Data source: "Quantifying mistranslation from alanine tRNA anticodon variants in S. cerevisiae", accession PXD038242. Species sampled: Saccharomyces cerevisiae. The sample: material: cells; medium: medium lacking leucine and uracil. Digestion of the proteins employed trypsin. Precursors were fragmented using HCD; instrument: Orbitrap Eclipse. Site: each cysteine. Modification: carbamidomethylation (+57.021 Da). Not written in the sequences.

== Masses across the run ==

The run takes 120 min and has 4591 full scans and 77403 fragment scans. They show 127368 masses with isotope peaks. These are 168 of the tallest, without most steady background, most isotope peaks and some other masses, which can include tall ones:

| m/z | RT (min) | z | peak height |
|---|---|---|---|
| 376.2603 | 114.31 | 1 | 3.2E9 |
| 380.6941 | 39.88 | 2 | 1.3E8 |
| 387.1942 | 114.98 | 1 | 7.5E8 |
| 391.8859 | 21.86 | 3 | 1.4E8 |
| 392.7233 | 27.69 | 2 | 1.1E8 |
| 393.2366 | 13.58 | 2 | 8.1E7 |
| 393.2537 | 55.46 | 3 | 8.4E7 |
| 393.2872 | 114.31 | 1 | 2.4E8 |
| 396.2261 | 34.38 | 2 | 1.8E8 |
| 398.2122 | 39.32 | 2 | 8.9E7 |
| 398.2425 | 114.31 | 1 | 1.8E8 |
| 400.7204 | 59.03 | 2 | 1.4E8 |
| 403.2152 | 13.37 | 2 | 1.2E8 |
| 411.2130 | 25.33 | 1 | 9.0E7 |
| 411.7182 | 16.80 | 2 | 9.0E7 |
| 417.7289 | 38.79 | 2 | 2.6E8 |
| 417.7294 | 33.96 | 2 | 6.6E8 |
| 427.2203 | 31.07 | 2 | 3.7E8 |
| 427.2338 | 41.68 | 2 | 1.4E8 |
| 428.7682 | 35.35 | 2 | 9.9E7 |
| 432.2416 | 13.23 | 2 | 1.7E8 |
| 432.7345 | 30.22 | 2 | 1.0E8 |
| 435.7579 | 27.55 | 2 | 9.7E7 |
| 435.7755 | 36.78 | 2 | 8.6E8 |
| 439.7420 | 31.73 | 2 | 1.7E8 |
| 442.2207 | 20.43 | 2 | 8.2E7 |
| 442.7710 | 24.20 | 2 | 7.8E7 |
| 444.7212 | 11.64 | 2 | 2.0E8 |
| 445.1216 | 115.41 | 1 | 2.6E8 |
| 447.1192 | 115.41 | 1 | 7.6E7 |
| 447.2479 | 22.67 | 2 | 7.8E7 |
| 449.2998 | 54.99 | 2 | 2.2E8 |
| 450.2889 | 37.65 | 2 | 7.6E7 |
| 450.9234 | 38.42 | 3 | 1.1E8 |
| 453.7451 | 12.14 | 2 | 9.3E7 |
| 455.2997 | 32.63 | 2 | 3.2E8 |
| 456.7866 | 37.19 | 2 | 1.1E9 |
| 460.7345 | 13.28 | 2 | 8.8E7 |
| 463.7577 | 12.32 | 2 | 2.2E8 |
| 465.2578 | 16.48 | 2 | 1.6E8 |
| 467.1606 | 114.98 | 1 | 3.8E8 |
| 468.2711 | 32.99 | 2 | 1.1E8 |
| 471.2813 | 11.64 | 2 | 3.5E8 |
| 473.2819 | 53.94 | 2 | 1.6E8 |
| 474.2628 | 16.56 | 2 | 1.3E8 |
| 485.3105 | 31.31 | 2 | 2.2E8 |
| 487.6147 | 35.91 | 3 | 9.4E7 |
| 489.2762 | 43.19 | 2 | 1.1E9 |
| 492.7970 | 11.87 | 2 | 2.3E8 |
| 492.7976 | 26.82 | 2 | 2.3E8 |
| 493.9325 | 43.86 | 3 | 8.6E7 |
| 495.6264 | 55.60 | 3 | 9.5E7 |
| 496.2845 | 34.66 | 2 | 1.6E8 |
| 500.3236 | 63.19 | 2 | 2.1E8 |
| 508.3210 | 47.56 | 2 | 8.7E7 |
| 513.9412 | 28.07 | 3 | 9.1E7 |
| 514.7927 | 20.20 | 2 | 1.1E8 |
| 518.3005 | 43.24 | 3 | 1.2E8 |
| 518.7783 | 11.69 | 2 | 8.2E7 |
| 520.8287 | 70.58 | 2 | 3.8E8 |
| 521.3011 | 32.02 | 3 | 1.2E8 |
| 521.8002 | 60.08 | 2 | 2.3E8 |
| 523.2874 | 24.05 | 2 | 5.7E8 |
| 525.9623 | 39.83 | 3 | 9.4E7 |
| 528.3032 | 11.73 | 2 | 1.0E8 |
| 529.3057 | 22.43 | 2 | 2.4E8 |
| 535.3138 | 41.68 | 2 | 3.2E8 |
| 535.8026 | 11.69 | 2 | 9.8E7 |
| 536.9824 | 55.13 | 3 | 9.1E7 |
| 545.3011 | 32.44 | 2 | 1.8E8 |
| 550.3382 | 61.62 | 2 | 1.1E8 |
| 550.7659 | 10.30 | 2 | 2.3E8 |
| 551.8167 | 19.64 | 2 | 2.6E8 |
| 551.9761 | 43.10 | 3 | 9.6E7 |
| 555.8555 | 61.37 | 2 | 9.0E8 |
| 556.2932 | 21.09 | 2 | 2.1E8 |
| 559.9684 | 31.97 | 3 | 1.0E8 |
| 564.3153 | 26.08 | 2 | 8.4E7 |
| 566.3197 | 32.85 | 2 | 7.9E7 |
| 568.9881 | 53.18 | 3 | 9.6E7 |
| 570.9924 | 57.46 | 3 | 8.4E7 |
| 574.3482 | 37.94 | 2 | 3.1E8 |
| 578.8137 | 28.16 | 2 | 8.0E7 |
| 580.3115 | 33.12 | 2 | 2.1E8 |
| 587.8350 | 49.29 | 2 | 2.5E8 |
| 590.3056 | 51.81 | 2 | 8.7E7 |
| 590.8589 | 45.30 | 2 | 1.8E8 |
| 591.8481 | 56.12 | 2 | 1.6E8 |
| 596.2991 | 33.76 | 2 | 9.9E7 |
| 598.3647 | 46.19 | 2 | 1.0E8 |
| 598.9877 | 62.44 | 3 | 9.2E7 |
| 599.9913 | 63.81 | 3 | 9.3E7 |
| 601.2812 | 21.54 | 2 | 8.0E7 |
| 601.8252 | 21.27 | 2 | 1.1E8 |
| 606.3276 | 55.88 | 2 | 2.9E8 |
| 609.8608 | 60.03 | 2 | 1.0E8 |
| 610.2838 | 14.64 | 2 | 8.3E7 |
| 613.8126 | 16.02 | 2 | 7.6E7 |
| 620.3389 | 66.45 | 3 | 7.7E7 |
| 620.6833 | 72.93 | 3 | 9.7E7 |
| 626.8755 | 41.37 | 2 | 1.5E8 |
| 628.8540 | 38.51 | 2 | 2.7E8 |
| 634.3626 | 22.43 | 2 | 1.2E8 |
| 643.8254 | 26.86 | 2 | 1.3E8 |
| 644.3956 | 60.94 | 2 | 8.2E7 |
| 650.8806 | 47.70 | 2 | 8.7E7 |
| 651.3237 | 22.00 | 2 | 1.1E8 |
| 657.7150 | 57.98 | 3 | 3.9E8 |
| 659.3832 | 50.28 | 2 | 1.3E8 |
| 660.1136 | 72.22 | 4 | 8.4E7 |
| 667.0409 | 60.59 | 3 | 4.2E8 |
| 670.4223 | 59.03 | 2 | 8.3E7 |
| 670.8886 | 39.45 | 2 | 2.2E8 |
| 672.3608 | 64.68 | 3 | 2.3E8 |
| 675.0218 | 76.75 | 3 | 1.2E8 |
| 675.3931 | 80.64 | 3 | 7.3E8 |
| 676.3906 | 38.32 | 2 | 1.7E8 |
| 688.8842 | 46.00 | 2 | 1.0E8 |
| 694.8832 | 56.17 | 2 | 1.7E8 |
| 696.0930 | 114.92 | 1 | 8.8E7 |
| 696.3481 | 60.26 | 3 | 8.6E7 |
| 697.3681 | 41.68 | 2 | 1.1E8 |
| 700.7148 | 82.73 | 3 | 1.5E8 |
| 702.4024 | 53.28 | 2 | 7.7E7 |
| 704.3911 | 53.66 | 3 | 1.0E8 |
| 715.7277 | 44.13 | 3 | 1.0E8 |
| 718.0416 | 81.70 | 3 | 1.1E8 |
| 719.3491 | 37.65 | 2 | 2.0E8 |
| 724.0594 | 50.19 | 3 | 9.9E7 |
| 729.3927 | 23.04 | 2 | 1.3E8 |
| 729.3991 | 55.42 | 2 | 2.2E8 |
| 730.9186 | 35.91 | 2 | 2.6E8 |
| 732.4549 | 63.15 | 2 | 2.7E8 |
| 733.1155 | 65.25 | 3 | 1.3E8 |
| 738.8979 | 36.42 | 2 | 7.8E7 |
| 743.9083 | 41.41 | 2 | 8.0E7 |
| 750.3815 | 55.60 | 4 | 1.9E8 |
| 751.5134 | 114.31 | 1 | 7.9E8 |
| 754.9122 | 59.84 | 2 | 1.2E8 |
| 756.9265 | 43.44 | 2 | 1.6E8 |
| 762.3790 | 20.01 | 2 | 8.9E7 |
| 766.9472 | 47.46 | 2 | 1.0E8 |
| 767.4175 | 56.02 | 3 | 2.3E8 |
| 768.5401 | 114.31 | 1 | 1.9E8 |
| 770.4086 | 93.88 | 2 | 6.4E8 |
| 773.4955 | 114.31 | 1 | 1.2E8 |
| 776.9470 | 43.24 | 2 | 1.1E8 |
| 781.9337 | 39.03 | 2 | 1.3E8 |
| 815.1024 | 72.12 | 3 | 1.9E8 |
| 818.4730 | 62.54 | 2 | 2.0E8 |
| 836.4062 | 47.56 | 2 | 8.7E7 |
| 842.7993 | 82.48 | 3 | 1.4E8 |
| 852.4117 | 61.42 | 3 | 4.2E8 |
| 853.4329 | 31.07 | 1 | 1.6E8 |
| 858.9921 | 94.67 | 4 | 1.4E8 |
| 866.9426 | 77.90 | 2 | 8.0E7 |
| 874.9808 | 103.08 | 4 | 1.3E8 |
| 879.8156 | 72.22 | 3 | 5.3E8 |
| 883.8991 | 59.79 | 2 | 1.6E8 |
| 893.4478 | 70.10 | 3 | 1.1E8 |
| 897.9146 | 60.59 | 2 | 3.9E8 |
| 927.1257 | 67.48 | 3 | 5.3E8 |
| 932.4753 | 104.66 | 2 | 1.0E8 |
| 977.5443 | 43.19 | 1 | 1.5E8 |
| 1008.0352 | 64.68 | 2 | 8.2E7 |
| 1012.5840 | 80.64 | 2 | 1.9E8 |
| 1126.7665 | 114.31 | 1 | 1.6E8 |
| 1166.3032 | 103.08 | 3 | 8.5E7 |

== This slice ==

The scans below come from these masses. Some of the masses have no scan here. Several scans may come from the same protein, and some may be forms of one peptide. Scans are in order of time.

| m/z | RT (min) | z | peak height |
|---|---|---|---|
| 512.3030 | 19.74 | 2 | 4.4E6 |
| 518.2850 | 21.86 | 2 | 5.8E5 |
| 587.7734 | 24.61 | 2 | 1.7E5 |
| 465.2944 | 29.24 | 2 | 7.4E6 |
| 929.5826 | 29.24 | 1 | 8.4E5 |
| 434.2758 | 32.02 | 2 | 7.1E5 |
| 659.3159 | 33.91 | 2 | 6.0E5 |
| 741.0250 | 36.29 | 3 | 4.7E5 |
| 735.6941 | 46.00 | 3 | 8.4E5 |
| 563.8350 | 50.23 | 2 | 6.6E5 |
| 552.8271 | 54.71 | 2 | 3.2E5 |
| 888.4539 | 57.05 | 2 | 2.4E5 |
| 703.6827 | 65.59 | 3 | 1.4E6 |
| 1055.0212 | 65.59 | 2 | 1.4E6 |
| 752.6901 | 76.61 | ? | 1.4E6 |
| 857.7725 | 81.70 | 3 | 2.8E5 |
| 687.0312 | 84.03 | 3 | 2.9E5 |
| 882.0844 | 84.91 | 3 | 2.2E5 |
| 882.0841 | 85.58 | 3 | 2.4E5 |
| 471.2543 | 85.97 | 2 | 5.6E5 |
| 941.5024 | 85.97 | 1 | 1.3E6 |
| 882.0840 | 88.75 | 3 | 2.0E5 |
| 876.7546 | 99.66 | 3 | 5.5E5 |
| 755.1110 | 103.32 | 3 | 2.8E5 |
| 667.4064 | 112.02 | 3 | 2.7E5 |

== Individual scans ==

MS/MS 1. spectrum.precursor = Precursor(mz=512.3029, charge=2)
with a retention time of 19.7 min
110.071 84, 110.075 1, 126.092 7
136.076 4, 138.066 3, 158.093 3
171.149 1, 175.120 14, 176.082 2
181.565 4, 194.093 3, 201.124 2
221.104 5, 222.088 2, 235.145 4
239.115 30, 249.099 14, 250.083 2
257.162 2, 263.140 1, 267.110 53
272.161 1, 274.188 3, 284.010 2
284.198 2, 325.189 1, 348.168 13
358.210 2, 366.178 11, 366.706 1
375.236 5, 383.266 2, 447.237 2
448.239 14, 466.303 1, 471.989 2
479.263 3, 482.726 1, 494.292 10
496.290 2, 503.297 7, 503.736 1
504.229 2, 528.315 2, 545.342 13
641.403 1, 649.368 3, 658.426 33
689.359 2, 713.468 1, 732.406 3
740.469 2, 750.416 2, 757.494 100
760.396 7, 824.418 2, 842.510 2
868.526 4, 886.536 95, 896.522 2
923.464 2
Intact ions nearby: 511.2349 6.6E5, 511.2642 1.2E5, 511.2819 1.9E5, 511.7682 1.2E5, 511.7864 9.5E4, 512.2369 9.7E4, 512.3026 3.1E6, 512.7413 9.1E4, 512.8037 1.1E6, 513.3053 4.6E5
Ions assigned: 175.120 [y1+ +R], 274.188 [y2+ +V], 375.236 [y3+ +T], 545.342 [y4+ +K[+42.0106]], 658.426 [y5+ +L], 757.494 [y6+ +V], 886.536 [y7+ +E], 267.110 [b2+ +HE], 366.178 [b3+ +V], 479.263 [b4+ +L], 649.368 [b5+ +K[+42.0106]], 325.189 [b5++], 750.416 [b6+ +T], 158.093 [y1-NH3+], 257.162 [y2-NH3+], 358.210 [y3-NH3+], 528.315 [y4-NH3+], 641.403 [y5-NH3+], 740.469 [y6-NH3+], 868.526 [y7-H2O+], 249.099 [b2-H2O+], 348.168 [b3-H2O+], 732.406 [b6-H2O+], 366.706 [b6-H2O++], 239.115 [a2+], 503.297 [p-H2O++], 201.124 [int(TV)], 272.161 [int(K[+42.0106]T)], 284.198 [int(LK[+42.0106])], 383.266 [int(VLK[+42.0106])], 110.071 [Imm-H], 126.092 [Imm-K(ac)-NH3]
Peptide call: HEVLK[+42.0106]TVR [99%]

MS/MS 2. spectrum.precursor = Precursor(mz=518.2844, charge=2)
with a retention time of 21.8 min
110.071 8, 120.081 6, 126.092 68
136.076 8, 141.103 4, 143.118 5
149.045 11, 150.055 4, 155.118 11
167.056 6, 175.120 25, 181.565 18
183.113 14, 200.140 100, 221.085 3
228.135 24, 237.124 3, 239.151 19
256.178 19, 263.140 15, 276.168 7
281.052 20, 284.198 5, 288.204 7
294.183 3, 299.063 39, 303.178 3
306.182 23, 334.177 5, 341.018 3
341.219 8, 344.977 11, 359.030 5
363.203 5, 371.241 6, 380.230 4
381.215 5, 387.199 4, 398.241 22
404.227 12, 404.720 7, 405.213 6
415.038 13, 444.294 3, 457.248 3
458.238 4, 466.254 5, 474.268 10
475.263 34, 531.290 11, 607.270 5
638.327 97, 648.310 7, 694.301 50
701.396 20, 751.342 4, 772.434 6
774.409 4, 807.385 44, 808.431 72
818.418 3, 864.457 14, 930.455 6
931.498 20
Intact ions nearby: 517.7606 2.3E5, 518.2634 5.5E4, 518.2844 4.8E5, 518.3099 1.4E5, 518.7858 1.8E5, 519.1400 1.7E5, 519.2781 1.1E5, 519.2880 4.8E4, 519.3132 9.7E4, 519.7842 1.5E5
Ions assigned: 175.120 [y1+ +R], 303.178 [y2+ +Q], 404.227 [y3+ +T], 475.263 [y4+ +A], 638.327 [y5+ +Y], 808.431 [y6+ +K[+42.0106]], 404.720 [y6++], 228.135 [b2+ +NL], 398.241 [b3+ +K[+42.0106]], 387.199 [y3-NH3+], 458.238 [y4-NH3+], 380.230 [b3-H2O+], 381.215 [b3-NH3+], 200.140 [a2+], 284.198 [int(LK[+42.0106])], 306.182 [int(K[+42.0106]Y-CO)], 334.177 [int(K[+42.0106]Y)], 126.092 [Imm-K(ac)-NH3], 136.076 [Imm-Y], 143.118 [Imm-K(ac)]
Peptide call: NLK[+42.0106]YATQR [99%]
Probably co-isolated: NLISSDETR (2+, m/z 517.76): 276.168 [y2+], 341.219 [b3+], 405.213 [y3+], 607.270 [y5+], 694.301 [y6+], 807.385 [y7+]

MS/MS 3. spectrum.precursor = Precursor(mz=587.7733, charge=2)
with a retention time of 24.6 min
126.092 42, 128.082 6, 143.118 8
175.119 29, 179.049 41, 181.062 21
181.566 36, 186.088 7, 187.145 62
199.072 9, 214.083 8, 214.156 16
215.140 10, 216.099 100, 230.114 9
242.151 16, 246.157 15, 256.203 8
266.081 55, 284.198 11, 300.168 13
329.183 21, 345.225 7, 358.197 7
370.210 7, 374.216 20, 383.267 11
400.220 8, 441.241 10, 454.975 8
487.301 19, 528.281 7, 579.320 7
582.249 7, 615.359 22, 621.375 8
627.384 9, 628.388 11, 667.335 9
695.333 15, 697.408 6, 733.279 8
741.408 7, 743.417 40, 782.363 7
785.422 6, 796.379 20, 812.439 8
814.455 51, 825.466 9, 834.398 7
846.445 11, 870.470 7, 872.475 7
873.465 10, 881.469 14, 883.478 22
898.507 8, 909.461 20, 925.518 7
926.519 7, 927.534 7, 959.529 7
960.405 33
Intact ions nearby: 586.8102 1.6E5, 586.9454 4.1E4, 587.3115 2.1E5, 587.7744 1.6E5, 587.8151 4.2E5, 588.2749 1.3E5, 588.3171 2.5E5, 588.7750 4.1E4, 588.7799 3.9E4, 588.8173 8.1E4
Ions assigned: 179.049 [y1+ +C], 266.081 [y2+ +S], 733.279 [y6+], 960.405 [y8+ +GK[+42.0106]], 215.140 [b2+ +TL], 796.379 [b7+], 909.461 [b8+ +I], 187.145 [a2+], 881.469 [a8+], 126.092 [Imm-K(ac)-NH3], 143.118 [Imm-K(ac)]
Peptide call: TLGK[+42.0106]HCGISC [99%]

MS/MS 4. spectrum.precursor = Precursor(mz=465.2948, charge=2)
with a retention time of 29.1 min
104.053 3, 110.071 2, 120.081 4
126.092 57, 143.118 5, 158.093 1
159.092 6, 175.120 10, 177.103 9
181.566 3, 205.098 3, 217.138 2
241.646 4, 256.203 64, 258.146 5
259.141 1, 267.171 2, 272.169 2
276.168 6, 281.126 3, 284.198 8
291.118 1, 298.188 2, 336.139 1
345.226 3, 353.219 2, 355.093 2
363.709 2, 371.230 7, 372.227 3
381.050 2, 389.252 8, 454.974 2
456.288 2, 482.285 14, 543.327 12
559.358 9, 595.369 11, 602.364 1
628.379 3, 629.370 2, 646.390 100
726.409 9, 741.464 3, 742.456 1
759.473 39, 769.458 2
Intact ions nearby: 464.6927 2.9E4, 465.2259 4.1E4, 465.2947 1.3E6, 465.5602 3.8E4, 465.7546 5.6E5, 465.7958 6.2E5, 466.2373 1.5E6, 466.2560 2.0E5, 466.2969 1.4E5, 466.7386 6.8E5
Ions assigned: 175.120 [y1+ +R], 276.168 [y2+ +T], 389.252 [y3+ +L], 559.358 [y4+ +K[+42.0106]], 646.390 [y5+ +S], 759.473 [y6+ +L], 284.198 [b2+ +K[+42.0106]L], 371.230 [b3+ +S], 158.093 [y1-NH3+], 259.141 [y2-NH3+], 372.227 [y3-NH3+], 628.379 [y5-H2O+], 629.370 [y5-NH3+], 741.464 [y6-H2O+], 267.171 [b2-NH3+], 353.219 [b3-H2O+], 143.118 [a1+], 256.203 [a2+], 456.288 [p-H2O++], 258.146 [int(SK[+42.0106])], 126.092 [Imm-K(ac)-NH3]
Peptide call: K[+42.0106]LSK[+42.0106]LTR [90%]

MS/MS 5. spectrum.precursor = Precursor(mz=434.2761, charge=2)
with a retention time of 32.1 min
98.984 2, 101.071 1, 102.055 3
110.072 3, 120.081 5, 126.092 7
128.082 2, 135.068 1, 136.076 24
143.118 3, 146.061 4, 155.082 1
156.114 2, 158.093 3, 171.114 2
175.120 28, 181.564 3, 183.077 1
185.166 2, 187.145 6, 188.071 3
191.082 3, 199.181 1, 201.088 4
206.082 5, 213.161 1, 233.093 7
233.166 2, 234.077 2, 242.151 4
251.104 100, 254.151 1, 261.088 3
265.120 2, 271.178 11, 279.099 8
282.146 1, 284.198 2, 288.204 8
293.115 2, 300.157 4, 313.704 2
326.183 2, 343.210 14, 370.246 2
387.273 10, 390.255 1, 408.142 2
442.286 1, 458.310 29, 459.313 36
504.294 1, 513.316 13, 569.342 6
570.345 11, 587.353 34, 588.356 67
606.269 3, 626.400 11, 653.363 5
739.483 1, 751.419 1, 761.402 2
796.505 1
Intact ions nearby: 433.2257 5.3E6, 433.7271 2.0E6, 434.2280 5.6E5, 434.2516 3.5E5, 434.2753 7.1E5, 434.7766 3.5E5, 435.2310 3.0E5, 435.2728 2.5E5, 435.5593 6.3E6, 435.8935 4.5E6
Ions assigned: 175.120 [y1+ +R], 343.210 [y3+ +PA], 513.316 [y4+ +K[+42.0106]], 626.400 [y5+ +L], 313.704 [y5++], 739.483 [y6+ +L], 370.246 [y6++], 796.505 [y7+ +G], 242.151 [b3+ +AGL], 158.093 [y1-NH3+], 326.183 [y3-NH3+], 101.071 [a2+], 126.092 [Imm-K(ac)-NH3], 143.118 [Imm-K(ac)]
Peptide call: AGLLK[+42.0106]PAR [99%]

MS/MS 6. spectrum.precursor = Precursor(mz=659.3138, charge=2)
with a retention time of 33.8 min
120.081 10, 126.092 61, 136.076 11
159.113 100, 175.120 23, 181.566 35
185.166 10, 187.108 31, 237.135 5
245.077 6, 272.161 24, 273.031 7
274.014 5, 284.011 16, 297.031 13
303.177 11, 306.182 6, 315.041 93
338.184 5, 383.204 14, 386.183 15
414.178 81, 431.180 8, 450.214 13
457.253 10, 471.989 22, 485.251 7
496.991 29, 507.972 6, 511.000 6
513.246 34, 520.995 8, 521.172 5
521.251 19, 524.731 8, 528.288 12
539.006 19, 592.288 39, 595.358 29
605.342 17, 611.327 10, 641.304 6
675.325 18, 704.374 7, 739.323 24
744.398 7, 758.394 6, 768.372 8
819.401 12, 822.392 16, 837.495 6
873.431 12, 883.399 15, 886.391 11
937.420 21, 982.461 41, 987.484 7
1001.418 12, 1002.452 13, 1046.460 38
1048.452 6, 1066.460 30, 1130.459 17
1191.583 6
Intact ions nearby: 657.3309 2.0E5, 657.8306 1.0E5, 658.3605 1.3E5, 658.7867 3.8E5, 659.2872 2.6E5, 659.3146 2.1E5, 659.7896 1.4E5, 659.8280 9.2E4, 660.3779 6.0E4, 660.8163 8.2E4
Ions assigned: none
Peptide call: no reliable match

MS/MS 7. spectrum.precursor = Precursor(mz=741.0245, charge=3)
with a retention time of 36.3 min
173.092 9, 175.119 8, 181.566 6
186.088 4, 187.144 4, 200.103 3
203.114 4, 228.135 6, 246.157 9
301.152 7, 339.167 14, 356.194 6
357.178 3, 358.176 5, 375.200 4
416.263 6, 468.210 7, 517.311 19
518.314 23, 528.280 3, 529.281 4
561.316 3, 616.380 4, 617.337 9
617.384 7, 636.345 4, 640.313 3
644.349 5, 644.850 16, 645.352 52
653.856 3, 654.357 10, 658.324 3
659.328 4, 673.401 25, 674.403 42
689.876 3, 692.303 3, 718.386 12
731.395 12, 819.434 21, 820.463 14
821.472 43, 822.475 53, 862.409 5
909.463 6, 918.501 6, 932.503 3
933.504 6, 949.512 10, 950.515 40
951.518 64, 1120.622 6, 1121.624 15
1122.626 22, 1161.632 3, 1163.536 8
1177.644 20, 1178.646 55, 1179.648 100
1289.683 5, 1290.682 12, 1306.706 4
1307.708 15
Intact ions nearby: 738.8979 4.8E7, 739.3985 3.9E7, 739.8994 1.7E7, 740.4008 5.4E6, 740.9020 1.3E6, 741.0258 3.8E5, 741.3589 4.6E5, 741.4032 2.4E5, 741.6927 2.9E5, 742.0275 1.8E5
Ions assigned: 175.119 [y1+ +R], 617.337 [y6+], 718.386 [y7+ +T], 819.434 [y8+ +T], 918.501 [y9+ +V], 909.463 [b8+], 561.316 [b5-H2O+]
Peptide call: [+42.0106]-TLGKHCGISCM[+15.9949]VTTGGTNLR [50%] or TLGK[+42.0106]HCGISCM[+15.9949]VTTGGTNLR [35%]
The doubt is over which residue is modified.

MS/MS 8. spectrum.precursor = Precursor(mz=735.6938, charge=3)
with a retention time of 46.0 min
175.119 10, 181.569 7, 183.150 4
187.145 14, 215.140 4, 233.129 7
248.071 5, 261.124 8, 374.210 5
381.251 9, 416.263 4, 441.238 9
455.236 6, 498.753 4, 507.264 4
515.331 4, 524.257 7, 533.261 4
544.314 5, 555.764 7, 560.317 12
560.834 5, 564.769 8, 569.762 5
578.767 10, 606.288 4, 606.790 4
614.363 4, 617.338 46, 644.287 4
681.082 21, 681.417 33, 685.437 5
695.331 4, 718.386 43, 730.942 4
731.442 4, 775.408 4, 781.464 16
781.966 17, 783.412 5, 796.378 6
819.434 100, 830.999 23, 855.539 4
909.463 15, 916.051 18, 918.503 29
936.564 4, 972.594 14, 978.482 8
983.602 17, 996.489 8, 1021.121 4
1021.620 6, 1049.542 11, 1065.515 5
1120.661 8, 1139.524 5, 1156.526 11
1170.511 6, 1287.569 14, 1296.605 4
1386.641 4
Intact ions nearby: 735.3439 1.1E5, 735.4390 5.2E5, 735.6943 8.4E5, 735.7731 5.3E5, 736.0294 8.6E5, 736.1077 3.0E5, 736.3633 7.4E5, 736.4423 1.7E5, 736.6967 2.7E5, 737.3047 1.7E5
Against scan 3, this peptide measures about 1030.53 Da heavier. Shared peaks include scan 3's b2+, b7+ and b8+. Shifted by that mass: that scan's y2+ to 1296.605 (y12+ here).
Ions assigned: 175.119 [y1+ +R], 560.317 [y5+], 617.338 [y6+ +G], 718.386 [y7+ +T], 819.434 [y8+ +T], 918.503 [y9+ +V], 1049.542 [y10+ +M], 1296.605 [y12+ +SC], 215.140 [b2+ +TL], 796.378 [b7+], 909.463 [b8+ +I], 455.236 [b8++], 996.489 [b9+ +S], 498.753 [b9++], 1156.526 [b10+ +C], 578.767 [b10++], 1287.569 [b11+ +M], 644.287 [b11++], 1386.641 [b12+ +V], 978.482 [b9-H2O+], 569.762 [b10-H2O++], 187.145 [a2+], 248.071 [int(SC)]
Peptide call: TLGK[+42.0106]HCGISCMVTTGGTNLR [98%]

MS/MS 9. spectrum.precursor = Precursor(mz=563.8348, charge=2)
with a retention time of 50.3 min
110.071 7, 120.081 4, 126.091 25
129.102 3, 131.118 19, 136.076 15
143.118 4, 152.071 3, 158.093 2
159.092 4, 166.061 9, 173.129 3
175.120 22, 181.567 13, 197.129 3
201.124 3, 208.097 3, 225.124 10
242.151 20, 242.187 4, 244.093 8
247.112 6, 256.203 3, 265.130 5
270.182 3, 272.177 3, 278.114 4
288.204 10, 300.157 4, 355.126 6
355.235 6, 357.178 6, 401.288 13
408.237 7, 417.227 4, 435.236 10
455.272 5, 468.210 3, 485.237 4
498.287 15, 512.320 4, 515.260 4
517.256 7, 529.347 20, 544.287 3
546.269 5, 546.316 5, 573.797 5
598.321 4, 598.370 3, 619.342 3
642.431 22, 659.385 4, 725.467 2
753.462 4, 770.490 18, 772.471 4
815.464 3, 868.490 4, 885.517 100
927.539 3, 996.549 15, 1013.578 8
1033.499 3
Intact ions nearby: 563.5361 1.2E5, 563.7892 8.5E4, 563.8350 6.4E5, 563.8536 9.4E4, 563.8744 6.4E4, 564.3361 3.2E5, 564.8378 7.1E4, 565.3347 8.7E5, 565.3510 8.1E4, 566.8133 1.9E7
Ions assigned: 175.120 [y1+ +R], 288.204 [y2+ +I], 401.288 [y3+ +L], 529.347 [y4+ +Q], 642.431 [y5+ +L], 770.490 [y6+ +Q], 885.517 [y7+ +D], 1013.578 [y8+ +Q], 242.151 [b2+ +LQ], 357.178 [b3+ +D], 485.237 [b4+ +Q], 598.321 [b5+ +L], 158.093 [y1-NH3+], 512.320 [y4-NH3+], 753.462 [y6-NH3+], 868.490 [y7-NH3+], 996.549 [y8-NH3+], 498.287 [y8-H2O++], 225.124 [b2-NH3+], 468.210 [b4-NH3+], 244.093 [int(QD)], 355.235 [int(LQL)]
Peptide call: LQDQLQLIR [99%]

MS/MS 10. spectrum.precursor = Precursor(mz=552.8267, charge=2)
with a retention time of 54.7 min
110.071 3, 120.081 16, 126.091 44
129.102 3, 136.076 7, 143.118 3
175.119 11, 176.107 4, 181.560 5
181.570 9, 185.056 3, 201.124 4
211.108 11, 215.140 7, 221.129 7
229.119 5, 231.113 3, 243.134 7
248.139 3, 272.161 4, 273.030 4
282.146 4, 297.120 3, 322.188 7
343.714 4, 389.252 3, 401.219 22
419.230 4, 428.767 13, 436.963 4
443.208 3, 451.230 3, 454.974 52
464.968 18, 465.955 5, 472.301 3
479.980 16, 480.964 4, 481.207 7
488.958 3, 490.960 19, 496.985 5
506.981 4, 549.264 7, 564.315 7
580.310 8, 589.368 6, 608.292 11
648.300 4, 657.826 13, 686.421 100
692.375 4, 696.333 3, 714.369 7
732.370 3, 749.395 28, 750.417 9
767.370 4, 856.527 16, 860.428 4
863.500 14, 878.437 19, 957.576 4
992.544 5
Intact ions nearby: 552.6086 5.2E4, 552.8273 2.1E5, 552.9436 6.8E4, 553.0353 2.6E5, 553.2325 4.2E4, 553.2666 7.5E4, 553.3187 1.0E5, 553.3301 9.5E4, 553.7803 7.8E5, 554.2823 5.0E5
Ions assigned: 175.119 [y1+ +R], 389.252 [y3+ +LT], 589.368 [y5+ +SI], 686.421 [y6+ +P], 343.714 [y6++], 856.527 [y7+ +K[+42.0106]], 428.767 [y7++], 957.576 [y8+ +T], 419.230 [b3+ +FTK[+42.0106]], 231.113 [b2-H2O+], 401.219 [b3-H2O+], 221.129 [a2+], 120.081 [Imm-F], 126.091 [Imm-K(ac)-NH3], 143.118 [Imm-K(ac)]
Peptide call: FTK[+42.0106]PSILTR [99%]

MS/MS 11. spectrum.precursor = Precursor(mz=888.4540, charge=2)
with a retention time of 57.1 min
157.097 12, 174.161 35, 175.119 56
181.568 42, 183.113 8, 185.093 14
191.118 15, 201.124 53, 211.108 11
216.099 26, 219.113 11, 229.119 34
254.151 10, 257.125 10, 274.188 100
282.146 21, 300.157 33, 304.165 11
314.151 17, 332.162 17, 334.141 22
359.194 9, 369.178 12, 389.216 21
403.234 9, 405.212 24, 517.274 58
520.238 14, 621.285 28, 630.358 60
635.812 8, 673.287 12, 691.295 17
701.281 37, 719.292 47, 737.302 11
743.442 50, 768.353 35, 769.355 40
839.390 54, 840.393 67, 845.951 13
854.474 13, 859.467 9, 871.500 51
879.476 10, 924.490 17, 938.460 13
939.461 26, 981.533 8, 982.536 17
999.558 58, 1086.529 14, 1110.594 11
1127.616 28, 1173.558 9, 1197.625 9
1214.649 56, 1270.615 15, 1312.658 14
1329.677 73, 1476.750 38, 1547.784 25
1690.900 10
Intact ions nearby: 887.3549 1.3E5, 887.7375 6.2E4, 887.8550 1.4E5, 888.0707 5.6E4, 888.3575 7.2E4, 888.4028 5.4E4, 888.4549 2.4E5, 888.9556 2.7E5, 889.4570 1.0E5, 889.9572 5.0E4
Ions assigned: 175.119 [y1+ +R], 274.188 [y2+ +V], 389.216 [y3+ +D], 517.274 [y4+ +Q], 630.358 [y5+ +I], 743.442 [y6+ +L], 871.500 [y7+ +Q], 999.558 [y8+ +Q], 1127.616 [y9+ +Q], 1214.649 [y10+ +S], 1329.677 [y11+ +D], 1476.750 [y12+ +F], 1547.784 [y13+ +A], 229.119 [b2+ +EV], 300.157 [b3+ +A], 854.474 [y7-NH3+], 982.536 [y8-NH3+], 1110.594 [y9-NH3+], 1197.625 [y10-NH3+], 1312.658 [y11-NH3+], 211.108 [b2-H2O+], 282.146 [b3-H2O+], 201.124 [a2+], 191.118 [int(AF-CO)], 216.099 [int(SQ)], 219.113 [int(AF)], 257.125 [int(QQ)], 334.141 [int(AFD)]
Peptide call: EVAFDSQQQLIQDVR [99%]

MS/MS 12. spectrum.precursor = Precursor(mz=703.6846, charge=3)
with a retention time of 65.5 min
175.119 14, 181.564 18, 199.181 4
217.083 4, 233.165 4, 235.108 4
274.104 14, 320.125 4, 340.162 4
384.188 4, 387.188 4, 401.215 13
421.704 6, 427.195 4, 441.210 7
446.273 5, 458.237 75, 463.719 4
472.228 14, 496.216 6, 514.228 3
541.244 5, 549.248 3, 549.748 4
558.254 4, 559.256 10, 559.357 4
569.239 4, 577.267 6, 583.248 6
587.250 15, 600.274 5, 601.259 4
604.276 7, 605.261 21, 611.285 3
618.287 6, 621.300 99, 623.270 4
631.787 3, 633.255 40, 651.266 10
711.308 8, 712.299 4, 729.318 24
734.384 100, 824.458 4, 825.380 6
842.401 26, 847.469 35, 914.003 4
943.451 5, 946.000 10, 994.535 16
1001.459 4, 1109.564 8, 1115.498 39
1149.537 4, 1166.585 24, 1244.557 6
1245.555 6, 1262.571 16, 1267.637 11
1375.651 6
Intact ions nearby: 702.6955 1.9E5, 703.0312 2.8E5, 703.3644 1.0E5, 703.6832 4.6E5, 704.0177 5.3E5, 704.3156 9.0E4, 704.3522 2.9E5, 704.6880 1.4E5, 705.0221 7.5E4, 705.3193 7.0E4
Ions assigned: 175.119 [y1+ +R], 401.215 [y3+ +PE], 458.237 [y4+ +G], 621.300 [y5+ +Y], 734.384 [y6+ +I], 847.469 [y7+ +I], 994.535 [y8+ +F], 1109.564 [y9+ +D], 1166.585 [y10+ +G], 1267.637 [y11+ +T], 340.162 [b3+ +NPQ], 427.195 [b4+ +S], 514.228 [b5+ +S], 601.259 [b6+ +S], 729.318 [b7+ +Q], 842.401 [b8+ +L], 943.451 [b9+ +T], 1115.498 [b11+ +GD], 1262.571 [b12+ +F], 1375.651 [b13+ +I], 384.188 [y3-NH3+], 441.210 [y4-NH3+], 604.276 [y5-NH3+], 496.216 [b5-H2O+], 583.248 [b6-H2O+], 711.308 [b7-H2O+], 825.380 [b8-NH3+], 1244.557 [b12-H2O+], 274.104 [int(TGD)], 320.125 [int(GDF)], 387.188 [int(LTGD)], 1245.555 [b12-H2O+ M+1]
Peptide call: NPQSSSQLTGDFIIYGPER [90%] or PNQSSSQLTGDFIIYGPER [5%]
The peaks leave doubt about the order of one residue pair.

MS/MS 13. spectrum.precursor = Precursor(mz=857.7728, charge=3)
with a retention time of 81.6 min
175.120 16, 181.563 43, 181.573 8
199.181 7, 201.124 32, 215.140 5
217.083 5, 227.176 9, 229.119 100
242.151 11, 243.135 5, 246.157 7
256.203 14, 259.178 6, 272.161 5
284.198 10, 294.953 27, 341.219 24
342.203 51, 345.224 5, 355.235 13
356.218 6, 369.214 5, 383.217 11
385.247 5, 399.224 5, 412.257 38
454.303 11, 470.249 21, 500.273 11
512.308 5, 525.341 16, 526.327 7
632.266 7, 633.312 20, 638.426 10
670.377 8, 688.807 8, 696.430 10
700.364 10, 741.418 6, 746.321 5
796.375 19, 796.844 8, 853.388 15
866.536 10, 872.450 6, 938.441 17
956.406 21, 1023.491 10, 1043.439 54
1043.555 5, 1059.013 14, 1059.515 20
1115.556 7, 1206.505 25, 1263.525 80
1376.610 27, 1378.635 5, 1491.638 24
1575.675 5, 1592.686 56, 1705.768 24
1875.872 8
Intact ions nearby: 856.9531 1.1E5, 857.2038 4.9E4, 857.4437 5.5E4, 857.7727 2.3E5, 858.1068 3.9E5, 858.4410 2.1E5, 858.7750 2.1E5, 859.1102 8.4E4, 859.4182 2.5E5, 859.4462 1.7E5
Ions assigned: 175.120 [y1+ +R], 246.157 [y2+ +A], 383.217 [y3+ +H], 470.249 [y4+ +S], 633.312 [y5+ +Y], 796.375 [y6+ +Y], 956.406 [y7+ +C], 1043.439 [y8+ +S], 1206.505 [y9+ +Y], 1263.525 [y10+ +G], 632.266 [y10++], 1376.610 [y11+ +L], 688.807 [y11++], 1491.638 [y12+ +D], 746.321 [y12++], 1592.686 [y13+ +T], 796.844 [y13++], 1705.768 [y14+ +I], 853.388 [y14++], 1875.872 [y15+ +K[+42.0106]], 938.441 [y15++], 1023.491 [y16++ +K[+42.0106]], 1059.013 [y17++ +A], 1115.556 [y18++ +L], 229.119 [b2+ +VE], 342.203 [b3+ +L], 526.327 [b5+ +LA], 696.430 [b6+ +K[+42.0106]], 866.536 [b7+ +K[+42.0106]], 201.124 [a2+], 199.181 [int(LL-CO)], 215.140 [int(IT)], 217.083 [int(TD)], 227.176 [int(LL)], 242.151 [int(AK[+42.0106])], 243.135 [int(EL)], 256.203 [int(K[+42.0106]I-CO)], 284.198 [int(K[+42.0106]I)], 341.219 [int(K[+42.0106]K[+42.0106])], 355.235 [int(LAK[+42.0106])], 356.218 [int(ELL)], 385.247 [int(K[+42.0106]IT)], 412.257 [int(AK[+42.0106]K[+42.0106])], 454.303 [int(K[+42.0106]K[+42.0106]I)], 500.273 [int(K[+42.0106]ITD)], 525.341 [int(LAK[+42.0106]K[+42.0106])], 1059.515 [y17++ M+1]
Peptide call: VELLAK[+42.0106]K[+42.0106]ITDLGYSCYYSHAR [90%]

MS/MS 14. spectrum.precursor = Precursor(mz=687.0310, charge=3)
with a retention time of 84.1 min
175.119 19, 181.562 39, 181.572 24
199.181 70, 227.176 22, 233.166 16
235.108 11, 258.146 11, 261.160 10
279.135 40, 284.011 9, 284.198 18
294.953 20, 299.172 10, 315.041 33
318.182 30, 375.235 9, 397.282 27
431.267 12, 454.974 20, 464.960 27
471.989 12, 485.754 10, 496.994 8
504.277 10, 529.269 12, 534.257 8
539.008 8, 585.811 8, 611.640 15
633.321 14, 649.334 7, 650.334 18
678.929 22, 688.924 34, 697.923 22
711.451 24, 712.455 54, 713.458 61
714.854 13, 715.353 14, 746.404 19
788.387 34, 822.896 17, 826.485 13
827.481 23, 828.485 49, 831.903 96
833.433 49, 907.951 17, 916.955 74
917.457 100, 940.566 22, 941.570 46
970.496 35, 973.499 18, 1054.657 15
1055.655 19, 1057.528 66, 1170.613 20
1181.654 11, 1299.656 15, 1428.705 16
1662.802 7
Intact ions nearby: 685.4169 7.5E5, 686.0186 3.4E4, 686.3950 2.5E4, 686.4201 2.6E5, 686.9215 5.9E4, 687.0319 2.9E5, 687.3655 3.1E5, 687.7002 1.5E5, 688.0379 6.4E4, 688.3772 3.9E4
Ions assigned: 175.119 [y1+ +R], 375.235 [y3+ +SL], 504.277 [y4+ +E], 633.321 [y5+ +E], 746.404 [y6+ +L], 833.433 [y7+ +S], 970.496 [y8+ +H], 485.754 [y8++], 1057.528 [y9+ +S], 529.269 [y9++], 1170.613 [y10+ +I], 585.811 [y10++], 1299.656 [y11+ +E], 650.334 [y11++], 1428.705 [y12+ +E], 714.854 [y12++], 788.387 [y13++ +F], 1662.802 [y14+ +S], 831.903 [y14++], 916.955 [y15++ +K[+42.0106]], 611.640 [y15+++], 973.499 [y16++ +L], 649.334 [y16+++], 227.176 [b2+ +IL], 397.282 [b3+ +K[+42.0106]], 822.896 [y14-H2O++], 907.951 [y15-H2O++], 199.181 [a2+], 235.108 [int(SF)], 258.146 [int(K[+42.0106]S)], 284.198 [int(LK[+42.0106])], 534.257 [int(K[+42.0106]SFE)], 715.353 [y12++ M+1], 917.457 [y15++ M+1]
Peptide call: ILK[+42.0106]SFEEISHSLEESLR [99%]

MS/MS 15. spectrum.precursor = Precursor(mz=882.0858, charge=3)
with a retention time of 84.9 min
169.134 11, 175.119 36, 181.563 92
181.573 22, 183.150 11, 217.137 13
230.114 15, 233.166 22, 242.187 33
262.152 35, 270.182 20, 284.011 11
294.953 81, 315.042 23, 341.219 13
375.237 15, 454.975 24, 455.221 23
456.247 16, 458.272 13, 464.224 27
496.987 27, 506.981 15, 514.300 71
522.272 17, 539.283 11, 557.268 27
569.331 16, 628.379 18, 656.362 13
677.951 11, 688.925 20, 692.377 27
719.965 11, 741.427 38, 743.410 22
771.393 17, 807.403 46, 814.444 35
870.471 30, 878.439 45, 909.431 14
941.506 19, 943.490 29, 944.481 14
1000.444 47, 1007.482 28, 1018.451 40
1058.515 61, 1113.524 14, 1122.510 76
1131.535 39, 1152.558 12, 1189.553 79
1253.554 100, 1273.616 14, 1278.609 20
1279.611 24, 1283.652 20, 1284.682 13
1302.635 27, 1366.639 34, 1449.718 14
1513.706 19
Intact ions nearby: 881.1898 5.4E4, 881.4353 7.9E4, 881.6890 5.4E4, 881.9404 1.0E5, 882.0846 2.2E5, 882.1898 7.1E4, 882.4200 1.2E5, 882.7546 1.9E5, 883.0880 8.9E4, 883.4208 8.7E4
Ions assigned: 175.119 [y1+ +R], 262.152 [y2+ +S], 375.237 [y3+ +L], 522.272 [y4+ +M[+15.9949]], 692.377 [y5+ +K[+42.0106]], 807.403 [y6+ +D], 878.439 [y7+ +A], 1007.482 [y8+ +E], 1122.510 [y9+ +D], 1253.554 [y10+ +M], 1366.639 [y11+ +I], 1513.706 [y12+ +F], 270.182 [b2+ +K[+42.0106]V], 341.219 [b3+ +A], 456.247 [b4+ +D], 569.331 [b5+ +L], 656.362 [b6+ +S], 771.393 [b7+ +D], 1018.451 [b9+ +CS], 1131.535 [b10+ +L], 1278.609 [b11+ +F], 458.272 [y4-CH4SO+], 628.379 [y5-CH4SO+], 743.410 [y6-CH4SO+], 814.444 [y7-CH4SO+], 943.490 [y8-CH4SO+], 1058.515 [y9-CH4SO+], 1189.553 [y10-CH4SO+], 1302.635 [y11-CH4SO+], 1000.444 [b9-H2O+], 1113.524 [b10-H2O+], 557.268 [b10-H2O++], 242.187 [a2+], 1279.611 [b11+ M+1]
Peptide call: K[+42.0106]VADLSDCSLFIMDEADK[+42.0106]M[+15.9949]LSR [85%]

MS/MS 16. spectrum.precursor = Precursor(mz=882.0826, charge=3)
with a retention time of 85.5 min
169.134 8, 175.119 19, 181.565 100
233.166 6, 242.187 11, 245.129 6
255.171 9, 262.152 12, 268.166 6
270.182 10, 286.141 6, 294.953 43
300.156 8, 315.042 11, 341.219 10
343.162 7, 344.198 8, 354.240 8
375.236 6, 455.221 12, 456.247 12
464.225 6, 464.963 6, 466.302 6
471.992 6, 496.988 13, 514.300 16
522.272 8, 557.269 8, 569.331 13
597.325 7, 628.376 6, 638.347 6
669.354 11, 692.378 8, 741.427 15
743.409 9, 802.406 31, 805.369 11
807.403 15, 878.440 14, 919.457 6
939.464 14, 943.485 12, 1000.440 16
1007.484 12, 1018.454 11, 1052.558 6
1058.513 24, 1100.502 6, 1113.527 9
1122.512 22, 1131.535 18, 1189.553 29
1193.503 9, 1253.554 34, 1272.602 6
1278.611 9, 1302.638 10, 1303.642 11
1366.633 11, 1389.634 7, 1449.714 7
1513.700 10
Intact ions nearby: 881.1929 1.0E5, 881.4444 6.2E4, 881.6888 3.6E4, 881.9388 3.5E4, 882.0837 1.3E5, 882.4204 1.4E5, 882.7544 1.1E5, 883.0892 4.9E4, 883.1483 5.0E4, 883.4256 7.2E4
The same precursor as scan 15. The peaks in common include scan 15's y5+, y6+, y7+, y8+, y9+, y10+, y11+ and y12+.
Ions assigned: 175.119 [y1+ +R], 262.152 [y2+ +S], 375.236 [y3+ +L], 522.272 [y4+ +M[+15.9949]], 692.378 [y5+ +K[+42.0106]], 807.403 [y6+ +D], 878.440 [y7+ +A], 1007.484 [y8+ +E], 1122.512 [y9+ +D], 1253.554 [y10+ +M], 1366.633 [y11+ +I], 1513.700 [y12+ +F], 270.182 [b2+ +K[+42.0106]V], 341.219 [b3+ +A], 456.247 [b4+ +D], 569.331 [b5+ +L], 1018.454 [b9+], 1131.535 [b10+ +L], 1278.611 [b11+ +F], 628.376 [y5-CH4SO+], 743.409 [y6-CH4SO+], 943.485 [y8-CH4SO+], 1058.513 [y9-CH4SO+], 1189.553 [y10-CH4SO+], 1302.638 [y11-CH4SO+], 1449.714 [y12-CH4SO+], 638.347 [b6-H2O+], 1000.440 [b9-H2O+], 1113.527 [b10-H2O+], 557.269 [b10-H2O++], 242.187 [a2+], 286.141 [int(VAD)], 300.156 [int(ADL)], 1303.642 [y11-CH4SO+ M+1]
Peptide call: K[+42.0106]VADLSDCSLFIMDEADK[+42.0106]M[+15.9949]LSR [85%]

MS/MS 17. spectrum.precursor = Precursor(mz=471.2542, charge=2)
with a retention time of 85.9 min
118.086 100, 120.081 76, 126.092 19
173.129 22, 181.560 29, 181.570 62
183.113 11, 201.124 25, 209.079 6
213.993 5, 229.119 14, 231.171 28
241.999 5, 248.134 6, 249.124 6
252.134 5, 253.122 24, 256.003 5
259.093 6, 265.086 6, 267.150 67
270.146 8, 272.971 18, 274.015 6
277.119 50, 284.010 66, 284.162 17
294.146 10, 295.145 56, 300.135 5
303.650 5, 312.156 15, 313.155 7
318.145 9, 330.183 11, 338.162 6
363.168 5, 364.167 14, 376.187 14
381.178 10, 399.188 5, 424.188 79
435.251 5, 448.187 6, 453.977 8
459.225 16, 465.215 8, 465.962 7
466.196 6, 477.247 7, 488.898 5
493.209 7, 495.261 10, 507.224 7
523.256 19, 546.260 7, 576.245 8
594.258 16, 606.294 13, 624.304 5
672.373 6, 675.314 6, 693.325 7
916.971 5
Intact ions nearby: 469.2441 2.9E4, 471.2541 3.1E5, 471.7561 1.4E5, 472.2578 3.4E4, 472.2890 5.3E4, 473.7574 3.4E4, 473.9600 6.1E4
Ions assigned: 118.086 [y1+ +V], 231.171 [y2+ +L], 295.145 [b2+ +FF], 424.188 [b3+ +E], 523.256 [b4+ +V], 624.304 [b5+ +T], 606.294 [b5-H2O+], 693.325 [b6-H2O+], 267.150 [a2+], 495.261 [a4+], 376.187 [int(FEV)], 120.081 [Imm-F]
Peptide call: FFEVTSLV [99%]

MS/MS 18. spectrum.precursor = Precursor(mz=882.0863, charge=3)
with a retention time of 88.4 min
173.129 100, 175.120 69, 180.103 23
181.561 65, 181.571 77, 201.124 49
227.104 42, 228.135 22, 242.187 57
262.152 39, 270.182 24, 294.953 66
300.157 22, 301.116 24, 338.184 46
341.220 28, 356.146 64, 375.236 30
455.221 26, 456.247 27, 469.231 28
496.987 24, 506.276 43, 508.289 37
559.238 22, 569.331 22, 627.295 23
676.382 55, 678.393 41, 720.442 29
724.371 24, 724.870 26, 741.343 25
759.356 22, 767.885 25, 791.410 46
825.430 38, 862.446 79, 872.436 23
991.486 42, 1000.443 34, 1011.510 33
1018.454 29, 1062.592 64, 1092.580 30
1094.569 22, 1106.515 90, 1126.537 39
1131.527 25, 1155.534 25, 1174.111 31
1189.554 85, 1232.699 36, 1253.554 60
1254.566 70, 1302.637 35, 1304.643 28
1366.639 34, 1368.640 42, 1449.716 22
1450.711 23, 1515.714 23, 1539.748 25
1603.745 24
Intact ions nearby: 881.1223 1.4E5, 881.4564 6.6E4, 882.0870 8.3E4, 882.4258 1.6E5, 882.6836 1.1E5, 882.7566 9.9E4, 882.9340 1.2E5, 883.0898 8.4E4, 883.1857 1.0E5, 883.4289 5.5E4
Same precursor as scan 15, but 3 min later. A modification may sit on another residue here, which would move the fragments between the two sites. Shared peaks include scan 15's b4+, b5+, b9+, y1+, y2+, y3+, y10+ and y11+.
Ions assigned: 175.120 [y1+ +R], 262.152 [y2+ +S], 375.236 [y3+ +L], 506.276 [y4+ +M], 676.382 [y5+ +K[+42.0106]], 791.410 [y6+ +D], 862.446 [y7+ +A], 991.486 [y8+ +E], 1106.515 [y9+ +D], 1253.554 [y10+ +M[+15.9949]], 1366.639 [y11+ +I], 270.182 [b2+ +K[+42.0106]V], 341.220 [b3+ +A], 456.247 [b4+ +D], 569.331 [b5+ +L], 1018.454 [b9+], 1189.554 [y10-CH4SO+], 1302.637 [y11-CH4SO+], 1449.716 [y12-CH4SO+], 1000.443 [b9-H2O+], 242.187 [a2+], 300.157 [int(ADL)], 1254.566 [y10+ M+1], 1450.711 [y12-CH4SO+ M+1]
Peptide call: K[+42.0106]VADLSDCSLFIM[+15.9949]DEADK[+42.0106]MLSR [90%]

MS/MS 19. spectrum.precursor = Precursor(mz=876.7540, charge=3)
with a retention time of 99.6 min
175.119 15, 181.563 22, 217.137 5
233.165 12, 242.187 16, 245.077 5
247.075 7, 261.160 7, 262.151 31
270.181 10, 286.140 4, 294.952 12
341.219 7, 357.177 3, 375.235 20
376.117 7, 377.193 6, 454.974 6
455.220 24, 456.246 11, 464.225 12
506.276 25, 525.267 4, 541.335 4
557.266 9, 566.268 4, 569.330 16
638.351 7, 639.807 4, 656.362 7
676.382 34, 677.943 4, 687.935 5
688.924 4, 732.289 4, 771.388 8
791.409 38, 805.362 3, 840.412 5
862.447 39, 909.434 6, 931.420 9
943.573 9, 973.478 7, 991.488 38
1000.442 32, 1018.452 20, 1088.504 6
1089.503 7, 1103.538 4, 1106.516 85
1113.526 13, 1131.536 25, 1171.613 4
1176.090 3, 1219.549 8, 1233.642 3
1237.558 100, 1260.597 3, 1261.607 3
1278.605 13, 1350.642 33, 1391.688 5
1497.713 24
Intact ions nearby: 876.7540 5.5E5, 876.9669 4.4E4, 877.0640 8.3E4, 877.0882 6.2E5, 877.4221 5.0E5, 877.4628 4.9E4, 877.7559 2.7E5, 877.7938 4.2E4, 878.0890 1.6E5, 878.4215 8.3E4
Relative to scan 16, the neutral mass is about 15.99 Da lighter. The peaks in common include that scan's b4+, b5+, b9+, b10+, b11+, y1+, y2+ and y3+. Shifted by that mass: scan 16's y4+ to 506.276, y5+ to 676.382, y6+ to 791.409, y7+ to 862.447, y8+ to 991.488.
Ions assigned: 175.119 [y1+ +R], 262.151 [y2+ +S], 375.235 [y3+ +L], 506.276 [y4+ +M], 676.382 [y5+ +K[+42.0106]], 791.409 [y6+ +D], 862.447 [y7+ +A], 991.488 [y8+ +E], 1106.516 [y9+ +D], 1237.558 [y10+ +M], 1350.642 [y11+ +I], 1497.713 [y12+ +F], 270.181 [b2+ +K[+42.0106]V], 341.219 [b3+ +A], 456.246 [b4+ +D], 569.330 [b5+ +L], 656.362 [b6+ +S], 771.388 [b7+ +D], 931.420 [b8+ +C], 1018.452 [b9+ +S], 1131.536 [b10+ +L], 566.268 [b10++], 1278.605 [b11+ +F], 639.807 [b11++], 1391.688 [b12+ +I], 973.478 [y8-H2O+], 1088.504 [y9-H2O+], 1219.549 [y10-H2O+], 840.412 [y14-H2O++], 638.351 [b6-H2O+], 377.193 [b7-H2O++], 1000.442 [b9-H2O+], 1113.526 [b10-H2O+], 557.266 [b10-H2O++], 1260.597 [b11-H2O+], 242.187 [a2+], 541.335 [a5+], 1103.538 [a10+], 233.165 [int(LF-CO)], 245.077 [int(DE)], 247.075 [int(MD)], 261.160 [int(LF)], 286.140 [int(DK[+42.0106])], 357.177 [int(ADK[+42.0106])], 376.117 [int(MDE)], 1089.503 [y9-H2O+ M+1], 1261.607 [b11-H2O+ M+1]
Peptide call: K[+42.0106]VADLSDCSLFIMDEADK[+42.0106]MLSR [65%] or [+42.0106]-KVADLSDCSLFIMDEADK[+42.0106]MLSR [5%]
The doubt is over which residue is modified.

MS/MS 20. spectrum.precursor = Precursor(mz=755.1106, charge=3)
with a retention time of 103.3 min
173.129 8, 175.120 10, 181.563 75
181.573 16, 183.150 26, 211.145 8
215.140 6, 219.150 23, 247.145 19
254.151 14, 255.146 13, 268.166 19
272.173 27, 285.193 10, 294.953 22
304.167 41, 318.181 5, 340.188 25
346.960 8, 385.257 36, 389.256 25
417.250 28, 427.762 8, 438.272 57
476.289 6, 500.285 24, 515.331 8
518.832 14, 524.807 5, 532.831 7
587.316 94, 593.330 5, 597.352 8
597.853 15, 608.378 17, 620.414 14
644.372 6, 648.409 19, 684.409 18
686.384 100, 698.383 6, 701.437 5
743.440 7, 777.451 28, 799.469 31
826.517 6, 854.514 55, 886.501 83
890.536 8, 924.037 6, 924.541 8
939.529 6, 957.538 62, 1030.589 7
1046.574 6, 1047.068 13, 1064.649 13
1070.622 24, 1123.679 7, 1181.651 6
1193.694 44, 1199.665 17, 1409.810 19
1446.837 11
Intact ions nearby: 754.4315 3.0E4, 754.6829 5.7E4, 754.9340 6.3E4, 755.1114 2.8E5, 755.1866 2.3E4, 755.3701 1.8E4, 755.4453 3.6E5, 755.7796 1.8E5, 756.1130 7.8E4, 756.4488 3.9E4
Ions assigned: 175.120 [y1+ +R], 272.173 [y2+ +P], 385.257 [y3+ +I], 500.285 [y4+ +D], 587.316 [y5+ +S], 686.384 [y6+ +V], 799.469 [y7+ +L], 886.501 [y8+ +S], 957.538 [y9+ +A], 1070.622 [y10+ +I], 1199.665 [y11+ +E], 1409.810 [y13+ +PI], 924.037 [y16++ +PK[+42.0106]K[+42.0106]], 247.145 [b2+ +FV], 304.167 [b3+ +G], 417.250 [b4+ +L], 684.409 [b6+ +PK[+42.0106]], 854.514 [b7+ +K[+42.0106]], 427.762 [b7++], 476.289 [b8++ +P], 1064.649 [b9+ +I], 532.831 [b9++], 1193.694 [b10+ +E], 597.352 [b10++], 255.146 [y2-NH3+], 939.529 [y9-H2O+], 1181.651 [y11-H2O+], 1446.837 [b13-H2O+], 219.150 [a2+], 389.256 [a4+], 826.517 [a7+], 183.150 [int(LP-CO)], 211.145 [int(LP)], 268.166 [int(PK[+42.0106])], 340.188 [int(PIE)], 438.272 [int(PK[+42.0106]K[+42.0106])], 648.409 [int(PK[+42.0106]K[+42.0106]PI)], 777.451 [int(PK[+42.0106]K[+42.0106]PIE)], 924.541 [y16++ M+1]
Peptide call: FVGLPK[+42.0106]K[+42.0106]PIEIASLVSDIPR [60%]

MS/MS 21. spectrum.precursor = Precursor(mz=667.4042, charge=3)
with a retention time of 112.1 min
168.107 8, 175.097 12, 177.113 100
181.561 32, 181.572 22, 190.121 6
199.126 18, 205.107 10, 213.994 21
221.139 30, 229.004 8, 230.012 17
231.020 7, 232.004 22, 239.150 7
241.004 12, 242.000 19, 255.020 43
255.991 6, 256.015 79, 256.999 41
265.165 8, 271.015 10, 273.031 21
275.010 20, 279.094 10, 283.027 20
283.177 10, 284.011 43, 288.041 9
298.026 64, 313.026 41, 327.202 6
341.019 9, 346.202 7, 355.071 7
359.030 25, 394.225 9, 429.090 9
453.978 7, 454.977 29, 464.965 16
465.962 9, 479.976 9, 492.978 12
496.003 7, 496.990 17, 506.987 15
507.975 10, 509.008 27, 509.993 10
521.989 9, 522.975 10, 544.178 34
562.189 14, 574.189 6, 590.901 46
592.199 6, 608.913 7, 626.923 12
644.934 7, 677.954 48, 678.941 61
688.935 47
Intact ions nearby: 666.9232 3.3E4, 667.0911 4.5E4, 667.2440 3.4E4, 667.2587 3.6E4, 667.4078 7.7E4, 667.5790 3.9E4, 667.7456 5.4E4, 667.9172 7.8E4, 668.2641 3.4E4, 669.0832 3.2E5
Ions assigned: none
Peptide call: unassigned

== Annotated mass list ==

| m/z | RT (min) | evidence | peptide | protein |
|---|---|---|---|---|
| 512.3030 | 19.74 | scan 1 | HEVLK[+42.0106]TVR | EMP24 |
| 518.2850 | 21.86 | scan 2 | NLK[+42.0106]YATQR | ALB1 |
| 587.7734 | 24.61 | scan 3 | TLGK[+42.0106]HCGISC | DHH1 |
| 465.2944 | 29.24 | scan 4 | K[+42.0106]LSK[+42.0106]LTR | EMP24 |
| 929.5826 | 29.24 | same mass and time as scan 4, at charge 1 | K[+42.0106]LSK[+42.0106]LTR | EMP24 |
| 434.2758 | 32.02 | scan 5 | AGLLK[+42.0106]PAR | ALB1 |
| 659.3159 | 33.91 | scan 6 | unlabelled | - |
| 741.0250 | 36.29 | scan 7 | [+42.0106]-TLGKHCGISCM[+15.9949]VTTGGTNLR (site uncertain) | DHH1 |
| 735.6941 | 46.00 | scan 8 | TLGK[+42.0106]HCGISCMVTTGGTNLR | DHH1 |
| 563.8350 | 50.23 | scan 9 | LQDQLQLIR | NCA2 |
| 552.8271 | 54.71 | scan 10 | FTK[+42.0106]PSILTR | NCA2 |
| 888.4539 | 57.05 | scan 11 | EVAFDSQQQLIQDVR | NCA2 |
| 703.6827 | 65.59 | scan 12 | NPQSSSQLTGDFIIYGPER | EMP24 |
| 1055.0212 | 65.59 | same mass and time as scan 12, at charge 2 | NPQSSSQLTGDFIIYGPER | EMP24 |
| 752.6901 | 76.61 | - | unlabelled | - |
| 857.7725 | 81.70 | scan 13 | VELLAK[+42.0106]K[+42.0106]ITDLGYSCYYSHAR | DHH1 |
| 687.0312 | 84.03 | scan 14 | ILK[+42.0106]SFEEISHSLEESLR | NCA2 |
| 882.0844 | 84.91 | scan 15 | K[+42.0106]VADLSDCSLFIMDEADK[+42.0106]M[+15.9949]LSR | DHH1 |
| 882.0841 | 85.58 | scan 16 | K[+42.0106]VADLSDCSLFIMDEADK[+42.0106]M[+15.9949]LSR | DHH1 |
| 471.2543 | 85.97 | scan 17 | FFEVTSLV | EMP24 |
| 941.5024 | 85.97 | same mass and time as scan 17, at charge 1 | FFEVTSLV | EMP24 |
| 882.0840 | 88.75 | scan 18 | K[+42.0106]VADLSDCSLFIM[+15.9949]DEADK[+42.0106]MLSR | DHH1 |
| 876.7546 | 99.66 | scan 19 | K[+42.0106]VADLSDCSLFIMDEADK[+42.0106]MLSR (uncertain) | DHH1, if the peptide is right |
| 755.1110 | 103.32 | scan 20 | FVGLPK[+42.0106]K[+42.0106]PIEIASLVSDIPR (uncertain) | NCA2, if the peptide is right |
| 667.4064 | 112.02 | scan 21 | unlabelled | - |

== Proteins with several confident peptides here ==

- Scans 1, 4, 12 and 17: 4 peptides of Endosomal protein P24B (EMP24, P32803). These scans cover residues 53-79, 138-144 and 196-203 of its 203 residues.
- Scans 2 and 5: 2 peptides of Ribosome biogenesis protein ALB1 (ALB1, P47019). These scans cover residues 33-40 and 100-107 of its 175 residues.
- Scans 3, 7, 8, 13, 15, 16 and 18: 4 peptides of ATP-dependent RNA helicase DHH1 (DHH1, P39517). These scans cover residues 136-155, 182-203 and 296-316 of its 506 residues. Scan 19 may belong here too.
- Scans 9, 10, 11 and 14: 4 peptides of Nuclear control of ATPase protein 2 (NCA2, Q12374). These scans cover residues 7-38, 47-55 and 312-320 of its 616 residues. Scan 20 may belong here too.